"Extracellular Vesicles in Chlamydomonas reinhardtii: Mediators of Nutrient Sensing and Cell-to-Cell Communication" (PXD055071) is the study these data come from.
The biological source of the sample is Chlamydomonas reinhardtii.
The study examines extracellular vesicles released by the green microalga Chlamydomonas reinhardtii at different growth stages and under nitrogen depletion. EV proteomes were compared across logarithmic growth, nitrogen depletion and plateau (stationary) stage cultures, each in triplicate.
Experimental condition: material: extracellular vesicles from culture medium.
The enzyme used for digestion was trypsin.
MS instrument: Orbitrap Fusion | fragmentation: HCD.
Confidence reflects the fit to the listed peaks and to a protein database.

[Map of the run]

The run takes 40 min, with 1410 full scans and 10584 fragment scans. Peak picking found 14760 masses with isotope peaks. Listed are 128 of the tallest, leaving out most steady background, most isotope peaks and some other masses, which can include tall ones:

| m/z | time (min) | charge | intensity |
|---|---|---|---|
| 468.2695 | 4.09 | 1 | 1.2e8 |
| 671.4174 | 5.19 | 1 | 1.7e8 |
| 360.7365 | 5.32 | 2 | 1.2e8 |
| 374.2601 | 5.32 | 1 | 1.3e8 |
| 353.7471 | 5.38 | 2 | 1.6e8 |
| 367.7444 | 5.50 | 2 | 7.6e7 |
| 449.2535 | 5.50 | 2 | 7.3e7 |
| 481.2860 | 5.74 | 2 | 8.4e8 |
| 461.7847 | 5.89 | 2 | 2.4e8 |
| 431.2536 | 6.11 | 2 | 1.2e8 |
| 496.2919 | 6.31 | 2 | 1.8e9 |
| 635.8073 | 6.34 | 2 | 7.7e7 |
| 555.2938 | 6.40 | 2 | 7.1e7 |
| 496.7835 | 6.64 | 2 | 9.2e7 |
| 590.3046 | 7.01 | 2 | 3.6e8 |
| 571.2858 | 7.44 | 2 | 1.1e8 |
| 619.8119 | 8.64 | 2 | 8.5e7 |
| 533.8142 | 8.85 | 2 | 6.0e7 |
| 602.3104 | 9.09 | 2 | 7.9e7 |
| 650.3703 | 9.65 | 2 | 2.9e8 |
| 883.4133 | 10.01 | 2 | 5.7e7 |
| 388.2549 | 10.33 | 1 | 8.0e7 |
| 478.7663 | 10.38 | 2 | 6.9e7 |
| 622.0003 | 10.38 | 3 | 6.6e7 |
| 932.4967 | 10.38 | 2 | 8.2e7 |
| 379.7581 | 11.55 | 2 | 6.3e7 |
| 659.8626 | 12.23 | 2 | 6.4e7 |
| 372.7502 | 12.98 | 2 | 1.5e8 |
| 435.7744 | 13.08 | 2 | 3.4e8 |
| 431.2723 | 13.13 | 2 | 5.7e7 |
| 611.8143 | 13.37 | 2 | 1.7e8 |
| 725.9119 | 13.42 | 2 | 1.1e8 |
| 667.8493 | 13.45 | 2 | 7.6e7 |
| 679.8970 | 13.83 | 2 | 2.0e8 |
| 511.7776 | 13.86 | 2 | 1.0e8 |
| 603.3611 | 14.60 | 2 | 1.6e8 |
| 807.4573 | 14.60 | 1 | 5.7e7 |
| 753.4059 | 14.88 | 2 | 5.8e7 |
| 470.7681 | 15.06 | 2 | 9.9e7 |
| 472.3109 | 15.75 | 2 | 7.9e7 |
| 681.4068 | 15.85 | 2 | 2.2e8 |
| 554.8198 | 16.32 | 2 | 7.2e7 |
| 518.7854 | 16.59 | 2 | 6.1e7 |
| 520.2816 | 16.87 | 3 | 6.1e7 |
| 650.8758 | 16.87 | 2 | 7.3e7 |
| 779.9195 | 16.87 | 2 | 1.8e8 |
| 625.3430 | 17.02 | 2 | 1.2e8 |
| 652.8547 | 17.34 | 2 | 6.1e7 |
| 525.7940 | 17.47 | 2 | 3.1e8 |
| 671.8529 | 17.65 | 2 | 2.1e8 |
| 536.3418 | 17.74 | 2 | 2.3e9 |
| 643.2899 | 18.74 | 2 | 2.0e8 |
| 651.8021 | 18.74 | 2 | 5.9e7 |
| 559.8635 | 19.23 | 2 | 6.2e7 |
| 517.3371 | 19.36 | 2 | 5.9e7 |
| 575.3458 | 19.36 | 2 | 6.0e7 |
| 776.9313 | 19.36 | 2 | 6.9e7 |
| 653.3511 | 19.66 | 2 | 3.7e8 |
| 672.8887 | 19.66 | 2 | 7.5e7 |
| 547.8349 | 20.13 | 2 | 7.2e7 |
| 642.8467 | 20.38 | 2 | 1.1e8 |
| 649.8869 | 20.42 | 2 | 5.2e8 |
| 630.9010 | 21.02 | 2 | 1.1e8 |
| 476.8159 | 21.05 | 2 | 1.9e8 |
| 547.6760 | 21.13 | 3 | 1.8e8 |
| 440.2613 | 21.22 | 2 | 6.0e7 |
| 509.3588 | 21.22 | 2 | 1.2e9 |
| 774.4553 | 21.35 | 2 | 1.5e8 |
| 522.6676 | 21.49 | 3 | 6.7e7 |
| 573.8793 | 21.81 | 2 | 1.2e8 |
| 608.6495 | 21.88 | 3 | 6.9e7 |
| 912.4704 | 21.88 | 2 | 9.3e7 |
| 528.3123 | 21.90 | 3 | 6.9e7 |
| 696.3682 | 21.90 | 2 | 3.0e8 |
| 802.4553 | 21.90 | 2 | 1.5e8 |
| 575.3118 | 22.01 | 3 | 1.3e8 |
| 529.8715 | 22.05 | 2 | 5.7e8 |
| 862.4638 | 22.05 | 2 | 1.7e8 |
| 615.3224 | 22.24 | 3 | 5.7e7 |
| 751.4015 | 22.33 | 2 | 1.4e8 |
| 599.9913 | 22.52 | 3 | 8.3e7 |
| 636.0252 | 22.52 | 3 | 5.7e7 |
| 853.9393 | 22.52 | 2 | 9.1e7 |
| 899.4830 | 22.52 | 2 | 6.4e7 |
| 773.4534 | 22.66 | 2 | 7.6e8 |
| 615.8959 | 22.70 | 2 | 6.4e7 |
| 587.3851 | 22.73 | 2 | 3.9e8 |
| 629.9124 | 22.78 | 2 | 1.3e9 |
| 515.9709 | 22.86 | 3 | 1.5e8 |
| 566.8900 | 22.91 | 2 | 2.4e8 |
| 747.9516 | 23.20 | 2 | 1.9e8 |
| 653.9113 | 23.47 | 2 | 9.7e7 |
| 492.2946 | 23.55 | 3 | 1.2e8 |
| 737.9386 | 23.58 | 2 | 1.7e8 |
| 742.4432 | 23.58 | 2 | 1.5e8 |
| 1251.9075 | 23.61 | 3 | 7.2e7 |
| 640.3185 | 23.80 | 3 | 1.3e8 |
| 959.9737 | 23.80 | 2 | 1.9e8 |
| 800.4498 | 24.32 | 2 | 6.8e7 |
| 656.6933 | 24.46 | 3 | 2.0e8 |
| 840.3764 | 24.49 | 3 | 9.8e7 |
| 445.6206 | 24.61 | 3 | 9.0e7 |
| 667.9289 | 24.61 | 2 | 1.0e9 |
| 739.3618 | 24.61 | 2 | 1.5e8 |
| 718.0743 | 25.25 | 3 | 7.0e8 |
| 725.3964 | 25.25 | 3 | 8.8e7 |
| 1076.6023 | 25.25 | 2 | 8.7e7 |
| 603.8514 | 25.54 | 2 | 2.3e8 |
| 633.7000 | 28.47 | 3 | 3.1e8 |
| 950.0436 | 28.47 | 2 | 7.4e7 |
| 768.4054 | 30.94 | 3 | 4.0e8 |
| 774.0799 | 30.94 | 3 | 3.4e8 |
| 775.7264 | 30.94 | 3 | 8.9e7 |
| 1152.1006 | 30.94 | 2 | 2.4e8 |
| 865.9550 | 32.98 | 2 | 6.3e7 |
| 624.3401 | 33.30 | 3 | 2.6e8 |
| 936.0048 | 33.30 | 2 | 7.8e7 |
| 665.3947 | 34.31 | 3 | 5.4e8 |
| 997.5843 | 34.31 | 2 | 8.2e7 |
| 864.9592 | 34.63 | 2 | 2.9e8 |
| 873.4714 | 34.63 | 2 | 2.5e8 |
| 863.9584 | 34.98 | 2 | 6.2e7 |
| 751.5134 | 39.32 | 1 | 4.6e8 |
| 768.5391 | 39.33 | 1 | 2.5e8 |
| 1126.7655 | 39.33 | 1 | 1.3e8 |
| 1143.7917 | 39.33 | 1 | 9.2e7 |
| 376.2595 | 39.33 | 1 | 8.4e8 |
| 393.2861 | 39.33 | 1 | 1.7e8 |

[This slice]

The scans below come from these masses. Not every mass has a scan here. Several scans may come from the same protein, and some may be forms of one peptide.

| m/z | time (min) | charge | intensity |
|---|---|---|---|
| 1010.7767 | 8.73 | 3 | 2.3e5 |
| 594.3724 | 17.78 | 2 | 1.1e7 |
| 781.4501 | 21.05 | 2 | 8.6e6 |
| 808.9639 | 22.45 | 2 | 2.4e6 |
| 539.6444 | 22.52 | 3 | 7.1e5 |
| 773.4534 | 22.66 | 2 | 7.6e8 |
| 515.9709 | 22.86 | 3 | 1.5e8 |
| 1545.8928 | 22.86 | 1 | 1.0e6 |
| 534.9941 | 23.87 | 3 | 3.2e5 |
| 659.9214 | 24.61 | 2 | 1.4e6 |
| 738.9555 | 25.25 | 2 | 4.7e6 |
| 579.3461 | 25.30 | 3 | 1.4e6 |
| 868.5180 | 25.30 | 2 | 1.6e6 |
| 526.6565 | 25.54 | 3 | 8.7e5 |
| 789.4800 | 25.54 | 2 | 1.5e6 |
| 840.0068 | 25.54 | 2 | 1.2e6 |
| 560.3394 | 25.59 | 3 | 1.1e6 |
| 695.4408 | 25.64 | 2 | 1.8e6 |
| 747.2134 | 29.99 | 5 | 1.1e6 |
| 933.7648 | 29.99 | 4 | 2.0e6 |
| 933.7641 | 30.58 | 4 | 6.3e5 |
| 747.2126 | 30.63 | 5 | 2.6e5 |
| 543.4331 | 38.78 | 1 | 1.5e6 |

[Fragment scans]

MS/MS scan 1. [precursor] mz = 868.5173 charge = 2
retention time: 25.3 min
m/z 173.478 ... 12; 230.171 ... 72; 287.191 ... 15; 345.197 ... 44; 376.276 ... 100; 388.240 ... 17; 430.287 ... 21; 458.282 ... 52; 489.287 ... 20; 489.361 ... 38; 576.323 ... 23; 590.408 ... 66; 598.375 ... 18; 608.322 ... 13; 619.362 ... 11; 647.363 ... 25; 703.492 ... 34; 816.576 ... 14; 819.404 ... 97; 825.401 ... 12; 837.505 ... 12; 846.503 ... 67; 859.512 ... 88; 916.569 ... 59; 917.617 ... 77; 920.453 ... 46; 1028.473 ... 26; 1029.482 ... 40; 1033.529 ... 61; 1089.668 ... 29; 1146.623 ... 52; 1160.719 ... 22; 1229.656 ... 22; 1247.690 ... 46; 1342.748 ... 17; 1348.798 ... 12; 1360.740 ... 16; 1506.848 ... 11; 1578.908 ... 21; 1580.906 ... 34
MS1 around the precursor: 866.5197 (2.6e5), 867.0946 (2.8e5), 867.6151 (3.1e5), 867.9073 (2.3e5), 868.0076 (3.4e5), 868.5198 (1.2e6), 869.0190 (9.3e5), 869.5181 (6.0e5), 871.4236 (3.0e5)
Annotated peaks:
y1 +K(+229.16): 376.276
y2 +I: 489.361
y3 +T: 590.408
y4 +L: 703.492
y5 +L: 816.576
y6 +T: 917.617
y8 +GD: 1089.668
y9 +A: 1160.719
y11 +TS: 1348.798
b1 +(+229.16)-G: 287.191
b2 +T: 388.240
b3 +T: 489.287
b4 +S: 576.323
b5 +A: 647.363
b7 +GD: 819.404
b8 +T: 920.453
b9 +L: 1033.529
b10 +L: 1146.623
b11 +T: 1247.690
b12 +I: 1360.740
b11-H2O: 1229.656
b12-H2O: 1342.748
a5: 619.362
precursor-H2O^2: 859.512
tag ion: 230.171
Peptide candidates:
1) (+229.16)-GTTSAGDTLLTIK(+229.16) 0.99

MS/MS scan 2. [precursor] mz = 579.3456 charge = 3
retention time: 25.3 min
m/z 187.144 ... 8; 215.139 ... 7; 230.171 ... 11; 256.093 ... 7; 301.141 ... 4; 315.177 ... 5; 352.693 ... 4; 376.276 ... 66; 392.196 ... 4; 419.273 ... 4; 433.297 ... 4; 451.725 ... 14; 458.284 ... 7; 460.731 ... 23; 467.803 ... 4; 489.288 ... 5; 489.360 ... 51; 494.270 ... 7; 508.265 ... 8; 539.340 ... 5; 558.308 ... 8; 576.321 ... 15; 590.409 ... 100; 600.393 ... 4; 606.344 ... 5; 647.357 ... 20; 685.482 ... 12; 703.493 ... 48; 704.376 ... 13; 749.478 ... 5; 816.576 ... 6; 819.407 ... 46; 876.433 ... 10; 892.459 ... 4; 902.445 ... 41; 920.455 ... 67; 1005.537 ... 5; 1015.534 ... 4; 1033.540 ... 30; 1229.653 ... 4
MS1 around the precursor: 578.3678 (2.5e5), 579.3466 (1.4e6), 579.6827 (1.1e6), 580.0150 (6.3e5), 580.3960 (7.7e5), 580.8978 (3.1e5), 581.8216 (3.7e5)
Same neutral mass as scan 1, in a different charge state and at about the same time. The peaks in common include scan 1's b7, b8, b9, y1, y2, y3, y4 and y5.
Annotated peaks:
y1 +K(+229.16): 376.276
y2 +I: 489.360
y3 +T: 590.409
y4 +L: 703.493
y5 +L: 816.576
b3 +(+229.16)-GTT: 489.288
b4 +S: 576.321
b5 +A: 647.357
b6 +G: 704.376
b7 +D: 819.407
b8 +T: 920.455
b9 +L: 1033.540
y4-H2O: 685.482
b4-H2O: 558.308
b8-H2O: 902.445
b9-H2O: 1015.534
b11-H2O: 1229.653
a8: 892.459
a9: 1005.537
internal TL-CO: 187.144
internal TL: 215.139
tag ion: 230.171
Peptide candidates:
1) (+229.16)-GTTSAGDTLLTIK(+229.16) 0.99

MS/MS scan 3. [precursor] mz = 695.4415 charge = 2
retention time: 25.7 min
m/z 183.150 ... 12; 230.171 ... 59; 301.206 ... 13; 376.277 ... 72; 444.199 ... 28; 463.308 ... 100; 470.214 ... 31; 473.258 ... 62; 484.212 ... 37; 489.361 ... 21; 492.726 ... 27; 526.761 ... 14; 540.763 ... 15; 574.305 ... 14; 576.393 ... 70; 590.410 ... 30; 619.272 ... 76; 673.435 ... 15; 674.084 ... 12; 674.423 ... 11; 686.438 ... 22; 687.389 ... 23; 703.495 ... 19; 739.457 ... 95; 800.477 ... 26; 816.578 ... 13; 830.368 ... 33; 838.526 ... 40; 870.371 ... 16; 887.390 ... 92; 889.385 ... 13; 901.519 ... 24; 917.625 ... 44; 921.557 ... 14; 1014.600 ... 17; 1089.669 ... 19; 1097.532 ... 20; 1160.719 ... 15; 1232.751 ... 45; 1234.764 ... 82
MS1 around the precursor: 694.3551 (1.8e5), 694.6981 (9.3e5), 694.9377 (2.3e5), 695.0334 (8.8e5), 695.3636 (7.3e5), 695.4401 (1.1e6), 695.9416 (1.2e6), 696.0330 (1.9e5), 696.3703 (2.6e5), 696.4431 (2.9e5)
Compared with scan 2, this peptide measures about 346.15 Da lighter. Recurring here: scan 2's y1, y2, y3, y4 and y5. Shifted by that mass: scan 2's b5 to 301.206 (b1 here), b7 to 473.258 (b3 here), b8 to 574.305 (b4 here), b9 to 687.389 (b5 here).
Annotated peaks:
y1 +K(+229.16): 376.277
y2 +I: 489.361
y3 +T: 590.410
y4 +L: 703.495
y5 +L: 816.578
y6 +T: 917.625
y8 +GD: 1089.669
b1 +(+229.16)-A: 301.206
b3 +GD: 473.258
b4 +T: 574.305
b5 +L: 687.389
b6 +L: 800.477
b7 +T: 901.519
b8 +I: 1014.600
precursor-H2O^2: 686.438
tag ion: 230.171
Peptide candidates:
1) (+229.16)-AGDTLLTIK(+229.16) 0.99

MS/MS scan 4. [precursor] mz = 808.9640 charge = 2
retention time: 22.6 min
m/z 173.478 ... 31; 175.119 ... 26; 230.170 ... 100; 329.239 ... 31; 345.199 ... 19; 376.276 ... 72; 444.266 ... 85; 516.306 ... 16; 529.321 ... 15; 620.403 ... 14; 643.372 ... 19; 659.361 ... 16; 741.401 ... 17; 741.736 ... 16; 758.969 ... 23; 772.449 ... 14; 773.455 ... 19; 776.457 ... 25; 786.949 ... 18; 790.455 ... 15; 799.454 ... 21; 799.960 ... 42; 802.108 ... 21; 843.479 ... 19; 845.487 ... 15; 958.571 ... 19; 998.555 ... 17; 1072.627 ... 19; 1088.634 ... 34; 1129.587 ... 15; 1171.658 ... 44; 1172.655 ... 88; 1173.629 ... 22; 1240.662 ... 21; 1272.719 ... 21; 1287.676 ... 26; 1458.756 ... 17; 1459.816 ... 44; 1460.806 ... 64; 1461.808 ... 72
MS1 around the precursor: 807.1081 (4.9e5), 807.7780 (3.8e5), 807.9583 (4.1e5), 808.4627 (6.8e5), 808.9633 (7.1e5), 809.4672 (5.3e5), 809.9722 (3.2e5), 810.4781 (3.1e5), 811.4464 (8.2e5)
Annotated peaks:
y1 +R: 175.119
y8: 845.487
y9 +I: 958.571
y10 +N: 1072.627
y12 +TV: 1272.719
b1 +(+229.16)-D: 345.199
b4 +TVN: 659.361
b5 +I: 772.449
b6 +A: 843.479
precursor-H2O^2: 799.960
tag ion: 230.170
Peptide candidates:
1) (+229.16)-DTVNIASGQTLLR 0.98

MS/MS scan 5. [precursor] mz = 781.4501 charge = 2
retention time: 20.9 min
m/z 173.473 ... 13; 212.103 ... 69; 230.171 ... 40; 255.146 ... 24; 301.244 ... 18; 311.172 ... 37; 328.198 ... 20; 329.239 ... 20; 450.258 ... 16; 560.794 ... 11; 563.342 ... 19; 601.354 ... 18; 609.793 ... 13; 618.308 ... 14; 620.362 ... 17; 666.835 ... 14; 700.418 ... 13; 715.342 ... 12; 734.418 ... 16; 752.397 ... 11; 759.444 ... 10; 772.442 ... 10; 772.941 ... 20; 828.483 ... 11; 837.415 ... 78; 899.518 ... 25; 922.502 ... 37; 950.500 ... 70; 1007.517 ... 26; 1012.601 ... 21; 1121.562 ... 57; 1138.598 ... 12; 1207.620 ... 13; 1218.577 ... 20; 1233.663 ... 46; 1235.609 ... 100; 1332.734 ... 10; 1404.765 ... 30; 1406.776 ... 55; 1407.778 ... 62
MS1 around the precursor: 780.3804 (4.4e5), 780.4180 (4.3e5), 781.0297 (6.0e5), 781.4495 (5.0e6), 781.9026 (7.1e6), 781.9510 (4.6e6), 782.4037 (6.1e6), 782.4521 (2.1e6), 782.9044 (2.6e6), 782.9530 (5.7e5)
Annotated peaks:
y6: 734.418
y11: 1233.663
b1 +(+229.16)-V: 329.239
b4 +GTN: 601.354
b5 +V: 700.418
b6 +Q: 828.483
b7 +A: 899.518
b8 +L: 1012.601
a1: 301.244
precursor-H2O^2: 772.442
precursor-NH3^2: 772.941
tag ion: 230.171
Peptide candidates:
1) (+229.16)-VGTNVQALYVP(+15.99)R 0.30

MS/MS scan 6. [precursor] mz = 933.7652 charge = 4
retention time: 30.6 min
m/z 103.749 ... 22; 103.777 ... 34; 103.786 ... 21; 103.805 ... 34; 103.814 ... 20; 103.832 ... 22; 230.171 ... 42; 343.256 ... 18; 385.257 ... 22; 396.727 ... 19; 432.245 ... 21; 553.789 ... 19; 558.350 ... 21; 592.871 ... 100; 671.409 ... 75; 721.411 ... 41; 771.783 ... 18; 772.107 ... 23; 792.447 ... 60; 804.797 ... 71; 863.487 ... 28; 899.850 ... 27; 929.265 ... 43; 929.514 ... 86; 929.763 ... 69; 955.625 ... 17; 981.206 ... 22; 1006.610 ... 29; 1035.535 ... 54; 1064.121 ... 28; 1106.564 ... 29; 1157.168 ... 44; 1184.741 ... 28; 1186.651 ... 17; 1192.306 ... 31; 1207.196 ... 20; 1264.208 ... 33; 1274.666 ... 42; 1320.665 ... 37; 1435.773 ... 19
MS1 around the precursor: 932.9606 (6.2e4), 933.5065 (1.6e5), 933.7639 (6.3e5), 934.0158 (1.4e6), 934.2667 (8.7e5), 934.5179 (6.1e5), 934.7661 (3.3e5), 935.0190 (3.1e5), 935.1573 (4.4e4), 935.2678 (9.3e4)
Annotated peaks:
y3 +PLR: 385.257
y7: 955.625
y10 +GAT: 1184.741
y10^2: 592.871
y16^2: 1006.610
y16^3: 671.409
y17^2 +D: 1064.121
y18^2 +W: 1157.168
y18^3: 771.783
y19^3 +V: 804.797
y20^2 +D: 1264.208
y22^3 +AV: 899.850
b1 +(+229.16)-L: 343.256
b4 +GAS: 558.350
b5 +Y: 721.411
b6 +A: 792.447
b7 +A: 863.487
b9 +GD: 1035.535
b10 +A: 1106.564
b12 +VD: 1320.665
b21^2: 1274.666
b30^3: 1186.651
precursor-H2O^4: 929.265
precursor-NH3^4: 929.514
tag ion: 230.171
precursor-NH3^4+i: 929.763
Peptide candidates:
1) (+229.16)-LGASYAAGDAVDVWDK(+229.16)NAGLN(+0.98)GATAAAK(+229.16)PLR 0.95

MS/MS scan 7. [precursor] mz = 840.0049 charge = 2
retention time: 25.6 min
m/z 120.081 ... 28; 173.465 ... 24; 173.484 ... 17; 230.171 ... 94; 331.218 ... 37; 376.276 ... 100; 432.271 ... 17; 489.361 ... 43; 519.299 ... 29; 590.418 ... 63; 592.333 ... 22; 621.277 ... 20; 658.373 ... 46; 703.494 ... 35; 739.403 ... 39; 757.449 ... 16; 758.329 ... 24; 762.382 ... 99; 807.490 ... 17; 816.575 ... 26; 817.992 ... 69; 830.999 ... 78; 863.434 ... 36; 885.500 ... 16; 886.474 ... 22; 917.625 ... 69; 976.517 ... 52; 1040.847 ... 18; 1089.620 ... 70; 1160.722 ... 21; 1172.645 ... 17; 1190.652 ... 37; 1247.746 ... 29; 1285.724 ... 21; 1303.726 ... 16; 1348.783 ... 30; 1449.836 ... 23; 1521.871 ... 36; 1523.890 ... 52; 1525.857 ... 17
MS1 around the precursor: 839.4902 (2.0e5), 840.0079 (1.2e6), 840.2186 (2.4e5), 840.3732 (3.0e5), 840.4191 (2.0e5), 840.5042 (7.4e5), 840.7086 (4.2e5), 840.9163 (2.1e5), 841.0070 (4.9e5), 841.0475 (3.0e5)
Against scan 2, this peptide measures about 57.02 Da lighter. Shared peaks include that scan's y1, y2, y4 and y5. Shifted by that mass: that scan's b3 to 432.271 (b2 here), b4 to 519.299 (b3 here), b7 to 762.382 (b6 here), b8 to 863.434 (b7 here), b9 to 976.517 (b8 here).
Annotated peaks:
y1 +K(+229.16): 376.276
y2 +I: 489.361
y4 +LT: 703.494
y5 +L: 816.575
y6 +T: 917.625
y9 +AGD: 1160.722
y10 +S: 1247.746
y11 +T: 1348.783
b1 +(+229.16)-T: 331.218
b2 +T: 432.271
b3 +S: 519.299
b6 +AGD: 762.382
b7 +T: 863.434
b8 +L: 976.517
b10 +LT: 1190.652
b11 +I: 1303.726
b10-H2O: 1172.645
b11-H2O: 1285.724
precursor-H2O^2: 830.999
tag ion: 230.171
Peptide candidates:
1) (+229.16)-TTSAGDTLLTIK(+229.16) 0.99

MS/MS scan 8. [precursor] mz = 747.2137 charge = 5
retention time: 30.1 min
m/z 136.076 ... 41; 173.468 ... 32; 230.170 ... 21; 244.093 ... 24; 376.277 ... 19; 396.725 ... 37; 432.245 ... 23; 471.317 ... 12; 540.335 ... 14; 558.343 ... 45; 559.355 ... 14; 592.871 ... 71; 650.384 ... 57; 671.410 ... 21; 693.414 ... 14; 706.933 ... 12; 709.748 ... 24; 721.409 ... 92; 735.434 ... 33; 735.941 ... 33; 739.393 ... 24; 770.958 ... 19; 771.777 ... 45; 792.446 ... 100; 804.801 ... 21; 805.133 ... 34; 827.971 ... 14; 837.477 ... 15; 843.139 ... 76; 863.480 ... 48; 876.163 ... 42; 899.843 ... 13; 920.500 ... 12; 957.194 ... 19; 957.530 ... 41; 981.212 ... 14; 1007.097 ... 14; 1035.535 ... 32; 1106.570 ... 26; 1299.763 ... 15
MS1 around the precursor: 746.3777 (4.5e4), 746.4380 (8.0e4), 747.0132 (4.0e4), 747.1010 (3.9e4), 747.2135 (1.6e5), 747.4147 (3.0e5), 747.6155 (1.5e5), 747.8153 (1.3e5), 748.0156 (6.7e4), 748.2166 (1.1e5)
The same neutral mass as scan 6, in a different charge state and at about the same time. Recurring here: scan 6's b7, b9, b10, y10^2, y16^3, y18^3, y19^3 and y22^3.
Annotated peaks:
y10^2: 592.871
y11 +N(+0.98): 1299.763
y11^2: 650.384
y12^2 +L: 706.933
y13^2 +G: 735.434
y14^2 +A: 770.958
y15^2 +N: 827.971
y16^3 +K(+229.16): 671.410
y17^3 +D: 709.748
y18^3 +W: 771.777
y19^3 +V: 804.801
y20^3 +D: 843.139
y21^3 +V: 876.163
y22^3 +A: 899.843
y24^3 +GD: 957.194
b3 +(+229.16)-LGA: 471.317
b4 +S: 558.343
b5 +Y: 721.409
b6 +A: 792.446
b7 +A: 863.480
b8 +G: 920.500
b9 +D: 1035.535
b10 +A: 1106.570
b4-H2O: 540.335
a5: 693.414
internal AGD: 244.093
Imm-Y: 136.076
tag ion: 230.170
y13^2+i: 735.941
y19^3+i: 805.133
y24^3+i: 957.530
Peptide candidates:
1) (+229.16)-LGASYAAGDAVDVWDK(+229.16)NAGLN(+0.98)GATAAAK(+229.16)PLR 0.95

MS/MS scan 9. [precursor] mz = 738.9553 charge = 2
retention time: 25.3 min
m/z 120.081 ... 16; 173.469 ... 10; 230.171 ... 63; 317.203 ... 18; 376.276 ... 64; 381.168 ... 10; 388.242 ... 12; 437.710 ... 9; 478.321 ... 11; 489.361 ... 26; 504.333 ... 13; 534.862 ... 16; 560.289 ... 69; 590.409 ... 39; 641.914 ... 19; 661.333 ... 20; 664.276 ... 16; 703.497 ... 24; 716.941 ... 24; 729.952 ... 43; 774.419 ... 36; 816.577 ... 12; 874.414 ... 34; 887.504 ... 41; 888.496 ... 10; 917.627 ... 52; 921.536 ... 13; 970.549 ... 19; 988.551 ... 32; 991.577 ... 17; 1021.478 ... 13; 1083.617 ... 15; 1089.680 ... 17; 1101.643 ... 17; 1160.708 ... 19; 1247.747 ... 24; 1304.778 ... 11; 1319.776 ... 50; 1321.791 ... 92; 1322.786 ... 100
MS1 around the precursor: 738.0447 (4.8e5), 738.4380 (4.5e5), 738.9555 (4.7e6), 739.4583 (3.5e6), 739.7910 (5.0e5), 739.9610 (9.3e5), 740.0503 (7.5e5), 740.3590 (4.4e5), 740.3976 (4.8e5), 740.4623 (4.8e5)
Compared with scan 3, the neutral mass is about 87.03 Da heavier. The peaks in common include that scan's y1, y2, y3, y4, y5, y6 and y8. Moved by the same mass: that scan's b1 to 388.242 (b2 here), b3 to 560.289 (b4 here), b4 to 661.333 (b5 here), b5 to 774.419 (b6 here), b6 to 887.504 (b7 here).
Annotated peaks:
y1 +K(+229.16): 376.276
y2 +I: 489.361
y3 +T: 590.409
y4 +L: 703.497
y5 +L: 816.577
y6 +T: 917.627
y8 +GD: 1089.680
y9 +A: 1160.708
b1 +(+229.16)-S: 317.203
b2 +A: 388.242
b4 +GD: 560.289
b5 +T: 661.333
b6 +L: 774.419
b7 +L: 887.504
b8 +T: 988.551
b9 +I: 1101.643
b8-H2O: 970.549
b9-H2O: 1083.617
precursor-H2O^2: 729.952
tag ion: 230.171
Peptide candidates:
1) (+229.16)-SAGDTLLTIK(+229.16) 0.99

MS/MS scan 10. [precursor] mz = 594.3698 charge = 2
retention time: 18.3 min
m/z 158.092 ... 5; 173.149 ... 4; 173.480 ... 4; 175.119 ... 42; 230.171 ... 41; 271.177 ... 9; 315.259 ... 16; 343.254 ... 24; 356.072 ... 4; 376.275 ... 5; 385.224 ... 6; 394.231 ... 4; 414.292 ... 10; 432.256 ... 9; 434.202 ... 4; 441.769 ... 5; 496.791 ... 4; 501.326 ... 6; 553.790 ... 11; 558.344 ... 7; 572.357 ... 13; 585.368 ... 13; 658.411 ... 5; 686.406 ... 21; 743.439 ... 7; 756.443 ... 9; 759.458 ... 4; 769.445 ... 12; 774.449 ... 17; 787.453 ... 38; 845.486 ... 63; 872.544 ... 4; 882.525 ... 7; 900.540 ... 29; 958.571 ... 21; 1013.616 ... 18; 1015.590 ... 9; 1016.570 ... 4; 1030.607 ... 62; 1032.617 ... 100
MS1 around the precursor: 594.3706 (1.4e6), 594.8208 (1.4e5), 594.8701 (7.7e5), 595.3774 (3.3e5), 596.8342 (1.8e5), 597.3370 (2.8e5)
Compared with scan 4, the neutral mass is about 429.19 Da lighter. Shared peaks include scan 4's y1 and y8. Shifted by that mass: that scan's b5 to 343.254 (b1 here), b6 to 414.292 (b2 here).
Annotated peaks:
y1 +R: 175.119
y7: 774.449
y8 +A: 845.486
b1 +(+229.16)-I: 343.254
b2 +A: 414.292
b3 +S: 501.326
b4 +G: 558.344
b5 +Q: 686.406
b6 +T: 787.453
b7 +L: 900.540
b8 +L: 1013.616
y1-NH3: 158.092
y2-NH3: 271.177
y7-H2O: 756.443
b6-H2O: 769.445
b7-H2O: 882.525
a1: 315.259
a5: 658.411
a6: 759.458
a7: 872.544
precursor-H2O^2: 585.368
tag ion: 230.171
Peptide candidates:
1) (+229.16)-IASGQTLLR 0.99

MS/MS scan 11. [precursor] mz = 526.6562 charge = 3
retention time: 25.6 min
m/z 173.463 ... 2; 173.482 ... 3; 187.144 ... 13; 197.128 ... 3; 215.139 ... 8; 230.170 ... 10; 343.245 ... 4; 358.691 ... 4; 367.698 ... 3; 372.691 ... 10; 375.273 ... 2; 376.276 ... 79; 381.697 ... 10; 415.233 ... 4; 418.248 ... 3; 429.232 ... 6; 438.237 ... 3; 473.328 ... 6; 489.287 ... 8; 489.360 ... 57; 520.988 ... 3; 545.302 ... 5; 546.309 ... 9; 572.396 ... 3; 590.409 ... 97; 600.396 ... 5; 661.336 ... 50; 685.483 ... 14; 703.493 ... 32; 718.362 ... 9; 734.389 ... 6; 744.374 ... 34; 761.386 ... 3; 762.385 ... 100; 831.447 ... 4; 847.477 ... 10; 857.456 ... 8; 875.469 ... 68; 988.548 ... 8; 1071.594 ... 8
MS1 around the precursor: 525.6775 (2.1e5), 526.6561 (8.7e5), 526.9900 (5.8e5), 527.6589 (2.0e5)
Relative to scan 7, this peptide measures about 101.05 Da lighter. The two peak together, so the shorter may have broken off the longer in the ion source. Recurring here: that scan's y1, y2 and y4. Moved by the same mass: scan 7's b3 to 418.248 (b2 here), b6 to 661.336 (b5 here), b7 to 762.385 (b6 here), b8 to 875.469 (b7 here).
Annotated peaks:
y1 +K(+229.16): 376.276
y2 +I: 489.360
y3 +T: 590.409
y4 +L: 703.493
b2 +(+229.16)-TS: 418.248
b3 +A: 489.287
b4 +G: 546.309
b5 +D: 661.336
b6 +T: 762.385
b7 +L: 875.469
b8 +L: 988.548
y3-H2O: 572.396
y4-H2O: 685.483
y4-H2O^2: 343.245
b6-H2O: 744.374
b7-H2O: 857.456
b9-H2O: 1071.594
a6: 734.389
a7: 847.477
internal TL-CO: 187.144
internal TL-H2O: 197.128
internal TL: 215.139
tag ion: 230.170
Peptide candidates:
1) (+229.16)-TSAGDTLLTIK(+229.16) 0.99

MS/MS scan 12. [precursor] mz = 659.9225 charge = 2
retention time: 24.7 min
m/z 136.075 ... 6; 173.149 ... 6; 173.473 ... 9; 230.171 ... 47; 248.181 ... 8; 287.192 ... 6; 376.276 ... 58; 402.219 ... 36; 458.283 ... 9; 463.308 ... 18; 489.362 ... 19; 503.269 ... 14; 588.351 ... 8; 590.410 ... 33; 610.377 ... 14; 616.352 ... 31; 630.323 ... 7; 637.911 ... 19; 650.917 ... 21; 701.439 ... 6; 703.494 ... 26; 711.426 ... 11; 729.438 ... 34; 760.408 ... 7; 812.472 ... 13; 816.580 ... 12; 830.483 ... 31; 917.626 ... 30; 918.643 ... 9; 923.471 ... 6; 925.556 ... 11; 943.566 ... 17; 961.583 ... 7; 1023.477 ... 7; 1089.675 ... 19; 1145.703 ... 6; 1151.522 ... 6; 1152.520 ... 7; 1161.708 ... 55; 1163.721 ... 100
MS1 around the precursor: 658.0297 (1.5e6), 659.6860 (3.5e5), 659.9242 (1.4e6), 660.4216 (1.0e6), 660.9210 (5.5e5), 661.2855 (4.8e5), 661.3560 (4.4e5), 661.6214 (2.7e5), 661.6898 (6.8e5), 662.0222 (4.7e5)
Compared with scan 3, the neutral mass is about 71.04 Da lighter. Recurring here: that scan's y1, y2, y3, y4, y5 and y6. Moved by the same mass: that scan's b3 to 402.219 (b2 here), b4 to 503.269 (b3 here), b5 to 616.352 (b4 here), b6 to 729.438 (b5 here), b7 to 830.483 (b6 here).
Annotated peaks:
y1 +K(+229.16): 376.276
y2 +I: 489.362
y3 +T: 590.410
y4 +L: 703.494
y5 +L: 816.580
y6 +T: 917.626
b1 +(+229.16)-G: 287.192
b2 +D: 402.219
b3 +T: 503.269
b4 +L: 616.352
b5 +L: 729.438
b6 +T: 830.483
b7 +I: 943.566
b5-H2O: 711.426
b6-H2O: 812.472
b7-H2O: 925.556
a5: 701.439
precursor-H2O^2: 650.917
tag ion: 230.171
Peptide candidates:
1) (+229.16)-GDTLLTIK(+229.16) 0.99

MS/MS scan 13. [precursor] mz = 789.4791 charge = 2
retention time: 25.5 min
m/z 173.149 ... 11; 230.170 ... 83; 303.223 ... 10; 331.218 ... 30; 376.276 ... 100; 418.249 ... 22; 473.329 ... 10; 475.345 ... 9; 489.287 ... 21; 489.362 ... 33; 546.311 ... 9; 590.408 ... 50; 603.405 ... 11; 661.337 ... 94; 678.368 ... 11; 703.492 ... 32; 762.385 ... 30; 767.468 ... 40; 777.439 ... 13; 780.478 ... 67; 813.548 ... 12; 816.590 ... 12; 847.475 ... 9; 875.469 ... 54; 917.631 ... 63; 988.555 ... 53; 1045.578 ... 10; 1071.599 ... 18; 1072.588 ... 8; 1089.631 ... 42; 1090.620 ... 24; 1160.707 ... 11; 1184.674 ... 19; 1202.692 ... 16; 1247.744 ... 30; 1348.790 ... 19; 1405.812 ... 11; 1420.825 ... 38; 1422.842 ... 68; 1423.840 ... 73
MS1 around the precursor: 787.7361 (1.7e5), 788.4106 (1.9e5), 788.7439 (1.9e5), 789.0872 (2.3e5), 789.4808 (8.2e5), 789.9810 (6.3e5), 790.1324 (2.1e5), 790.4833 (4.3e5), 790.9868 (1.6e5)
Same neutral mass as scan 11, in a different charge state and at about the same time. The peaks in common include that scan's b5, b6, b7, b8, y1, y2, y3 and y4.
Annotated peaks:
y1 +K(+229.16): 376.276
y2 +I: 489.362
y3 +T: 590.408
y4 +L: 703.492
y6 +TL: 917.631
y9 +AGD: 1160.707
y10 +S: 1247.744
b1 +(+229.16)-T: 331.218
b2 +S: 418.249
b3 +A: 489.287
b4 +G: 546.311
b5 +D: 661.337
b6 +T: 762.385
b7 +L: 875.469
b8 +L: 988.555
b10 +TI: 1202.692
b9-H2O: 1071.599
b10-H2O: 1184.674
a1: 303.223
a7: 847.475
precursor-H2O^2: 780.478
tag ion: 230.170
Peptide candidates:
1) (+229.16)-TSAGDTLLTIK(+229.16) 0.99

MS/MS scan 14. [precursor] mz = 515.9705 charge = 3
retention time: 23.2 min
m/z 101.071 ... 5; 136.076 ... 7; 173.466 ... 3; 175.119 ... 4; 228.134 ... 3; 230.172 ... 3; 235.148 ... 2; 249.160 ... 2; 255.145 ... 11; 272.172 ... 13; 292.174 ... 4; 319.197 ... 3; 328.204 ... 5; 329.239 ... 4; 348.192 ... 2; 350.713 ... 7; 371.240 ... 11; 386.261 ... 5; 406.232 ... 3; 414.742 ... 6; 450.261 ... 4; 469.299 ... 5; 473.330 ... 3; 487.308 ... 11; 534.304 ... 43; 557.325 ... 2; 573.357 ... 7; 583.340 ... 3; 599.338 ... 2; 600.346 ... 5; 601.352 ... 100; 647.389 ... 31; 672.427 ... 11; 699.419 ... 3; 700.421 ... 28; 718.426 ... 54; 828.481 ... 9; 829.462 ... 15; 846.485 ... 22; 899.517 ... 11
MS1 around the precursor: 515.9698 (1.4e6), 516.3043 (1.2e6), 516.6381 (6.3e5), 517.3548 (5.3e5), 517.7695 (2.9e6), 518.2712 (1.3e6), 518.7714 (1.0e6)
Annotated peaks:
y1 +R: 175.119
y2 +P: 272.172
y3 +V: 371.240
y4 +Y: 534.304
y5 +L: 647.389
y6 +A: 718.426
y7 +Q: 846.485
b1 +(+229.16)-V: 329.239
b2 +G: 386.261
b3 +T: 487.308
b4 +N: 601.352
b5 +V: 700.421
b6 +Q: 828.481
b7 +A: 899.517
y2-NH3: 255.145
y7-NH3: 829.462
b3-H2O: 469.299
b4-H2O: 583.340
a4: 573.357
a5: 672.427
internal VQ: 228.134
internal ALY: 348.192
Imm-Q: 101.071
Imm-Y: 136.076
tag ion: 230.172
Peptide candidates:
1) (+229.16)-VGTNVQALYVPR 0.99

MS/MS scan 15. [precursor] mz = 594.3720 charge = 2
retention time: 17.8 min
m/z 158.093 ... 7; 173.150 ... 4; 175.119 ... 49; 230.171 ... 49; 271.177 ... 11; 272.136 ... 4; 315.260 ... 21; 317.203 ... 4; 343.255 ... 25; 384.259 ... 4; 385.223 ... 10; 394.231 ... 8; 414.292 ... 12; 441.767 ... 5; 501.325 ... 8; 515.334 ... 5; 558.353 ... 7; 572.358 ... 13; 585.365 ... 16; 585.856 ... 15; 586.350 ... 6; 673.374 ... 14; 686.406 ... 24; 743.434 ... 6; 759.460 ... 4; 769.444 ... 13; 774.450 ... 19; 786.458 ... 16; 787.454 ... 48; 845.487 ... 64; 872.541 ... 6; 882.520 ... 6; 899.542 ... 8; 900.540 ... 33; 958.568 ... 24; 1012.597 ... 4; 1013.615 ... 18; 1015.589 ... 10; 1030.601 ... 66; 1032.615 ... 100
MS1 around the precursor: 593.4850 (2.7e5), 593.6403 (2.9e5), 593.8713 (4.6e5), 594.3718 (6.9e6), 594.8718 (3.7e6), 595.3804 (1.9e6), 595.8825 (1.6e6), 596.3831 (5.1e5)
Same precursor as scan 10. The peaks in common include that scan's b3, b5, b6, b7, b8, y1, y7 and y8.
Annotated peaks:
y1 +R: 175.119
y7: 774.450
y8 +A: 845.487
b1 +(+229.16)-I: 343.255
b2 +A: 414.292
b3 +S: 501.325
b5 +GQ: 686.406
b6 +T: 787.454
b7 +L: 900.540
b8 +L: 1013.615
y1-NH3: 158.093
y2-NH3: 271.177
y3-NH3: 384.259
b6-H2O: 769.444
b7-H2O: 882.520
a1: 315.260
a6: 759.460
a7: 872.541
precursor-H2O^2: 585.365
precursor-NH3^2: 585.856
tag ion: 230.171
Peptide candidates:
1) (+229.16)-IASGQTLLR 0.99

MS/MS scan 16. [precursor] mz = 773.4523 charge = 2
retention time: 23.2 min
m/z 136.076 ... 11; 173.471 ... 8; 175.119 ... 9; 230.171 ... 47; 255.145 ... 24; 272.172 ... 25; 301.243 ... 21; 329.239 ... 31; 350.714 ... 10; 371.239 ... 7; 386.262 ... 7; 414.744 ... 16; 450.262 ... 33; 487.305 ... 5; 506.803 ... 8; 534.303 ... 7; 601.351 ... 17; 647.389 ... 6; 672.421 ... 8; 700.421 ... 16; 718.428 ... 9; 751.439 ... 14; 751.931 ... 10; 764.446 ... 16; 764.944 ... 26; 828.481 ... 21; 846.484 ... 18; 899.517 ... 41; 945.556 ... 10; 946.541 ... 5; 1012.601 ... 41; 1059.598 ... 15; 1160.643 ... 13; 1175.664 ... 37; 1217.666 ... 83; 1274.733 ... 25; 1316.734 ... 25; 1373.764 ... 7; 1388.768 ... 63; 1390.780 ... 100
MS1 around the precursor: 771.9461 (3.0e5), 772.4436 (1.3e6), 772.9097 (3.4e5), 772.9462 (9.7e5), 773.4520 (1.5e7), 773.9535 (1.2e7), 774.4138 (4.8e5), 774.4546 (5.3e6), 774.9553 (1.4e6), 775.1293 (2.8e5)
The same neutral mass as scan 14, at another charge and at about the same time. Recurring here: scan 14's b7, y1, y2, y3, y4, y5, y6 and y7.
Annotated peaks:
y1 +R: 175.119
y2 +P: 272.172
y3 +V: 371.239
y4 +Y: 534.303
y5 +L: 647.389
y6 +A: 718.428
y7 +Q: 846.484
y8 +V: 945.556
y9 +N: 1059.598
y10 +T: 1160.643
y11 +G: 1217.666
b1 +(+229.16)-V: 329.239
b2 +G: 386.262
b3 +T: 487.305
b4 +N: 601.351
b5 +V: 700.421
b6 +Q: 828.481
b7 +A: 899.517
b8 +L: 1012.601
b9 +Y: 1175.664
b10 +V: 1274.733
y2-NH3: 255.145
a1: 301.243
a5: 672.421
precursor-H2O^2: 764.446
precursor-NH3^2: 764.944
Imm-Y: 136.076
tag ion: 230.171
Peptide candidates:
1) (+229.16)-VGTNVQALYVPR 0.99

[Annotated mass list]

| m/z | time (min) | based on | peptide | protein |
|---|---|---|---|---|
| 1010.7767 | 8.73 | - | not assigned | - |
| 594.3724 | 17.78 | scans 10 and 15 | (+229.16)-IASGQTLLR | Uncharacterized protein (A0A2K3DCH9) |
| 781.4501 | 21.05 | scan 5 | (+229.16)-VGTNVQALYVP(+15.99)R (only a guess) | Uncharacterized protein (A0A2K3DCH9), if the peptide is right |
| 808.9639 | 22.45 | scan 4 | (+229.16)-DTVNIASGQTLLR | Uncharacterized protein (A0A2K3DCH9) |
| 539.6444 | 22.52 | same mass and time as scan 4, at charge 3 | (+229.16)-DTVNIASGQTLLR | Uncharacterized protein (A0A2K3DCH9) |
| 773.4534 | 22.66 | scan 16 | (+229.16)-VGTNVQALYVPR | Uncharacterized protein (A0A2K3DCH9) |
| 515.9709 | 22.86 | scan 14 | (+229.16)-VGTNVQALYVPR | Uncharacterized protein (A0A2K3DCH9) |
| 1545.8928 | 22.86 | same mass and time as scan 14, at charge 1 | (+229.16)-VGTNVQALYVPR | Uncharacterized protein (A0A2K3DCH9) |
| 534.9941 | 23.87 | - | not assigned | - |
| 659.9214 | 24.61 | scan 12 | (+229.16)-GDTLLTIK(+229.16) | Uncharacterized protein (A0A2K3DCH9) |
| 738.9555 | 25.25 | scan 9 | (+229.16)-SAGDTLLTIK(+229.16) | Uncharacterized protein (A0A2K3DCH9) |
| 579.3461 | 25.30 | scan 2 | (+229.16)-GTTSAGDTLLTIK(+229.16) | Uncharacterized protein (A0A2K3DCH9) |
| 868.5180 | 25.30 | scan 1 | (+229.16)-GTTSAGDTLLTIK(+229.16) | Uncharacterized protein (A0A2K3DCH9) |
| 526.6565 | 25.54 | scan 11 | (+229.16)-TSAGDTLLTIK(+229.16) | Uncharacterized protein (A0A2K3DCH9) |
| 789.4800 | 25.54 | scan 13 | (+229.16)-TSAGDTLLTIK(+229.16) | Uncharacterized protein (A0A2K3DCH9) |
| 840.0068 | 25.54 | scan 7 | (+229.16)-TTSAGDTLLTIK(+229.16) | Uncharacterized protein (A0A2K3DCH9) |
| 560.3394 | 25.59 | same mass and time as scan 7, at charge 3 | (+229.16)-TTSAGDTLLTIK(+229.16) | Uncharacterized protein (A0A2K3DCH9) |
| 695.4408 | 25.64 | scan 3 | (+229.16)-AGDTLLTIK(+229.16) | Uncharacterized protein (A0A2K3DCH9) |
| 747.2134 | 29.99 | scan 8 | (+229.16)-LGASYAAGDAVDVWDK(+229.16)NAGLN(+0.98)GATAAAK(+229.16)PLR | Uncharacterized protein (A0A2K3DCH9) |
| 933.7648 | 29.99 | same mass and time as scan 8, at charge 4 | (+229.16)-LGASYAAGDAVDVWDK(+229.16)NAGLN(+0.98)GATAAAK(+229.16)PLR | Uncharacterized protein (A0A2K3DCH9) |
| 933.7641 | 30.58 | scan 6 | (+229.16)-LGASYAAGDAVDVWDK(+229.16)NAGLN(+0.98)GATAAAK(+229.16)PLR | Uncharacterized protein (A0A2K3DCH9) |
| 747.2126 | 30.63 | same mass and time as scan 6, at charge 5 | (+229.16)-LGASYAAGDAVDVWDK(+229.16)NAGLN(+0.98)GATAAAK(+229.16)PLR | Uncharacterized protein (A0A2K3DCH9) |
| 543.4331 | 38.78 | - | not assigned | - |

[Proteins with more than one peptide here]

- Scans 1, 2, 3, 4, 6, 7, 8, 9, 10, 11, 12, 13, 14, 15 and 16: 10 peptides of Uncharacterized protein (CHLRE_09g392867v5, A0A2K3DCH9). These scans cover residues 2667-2722 and 2805-2817 of its 4389 residues. Scan 5 may belong here too.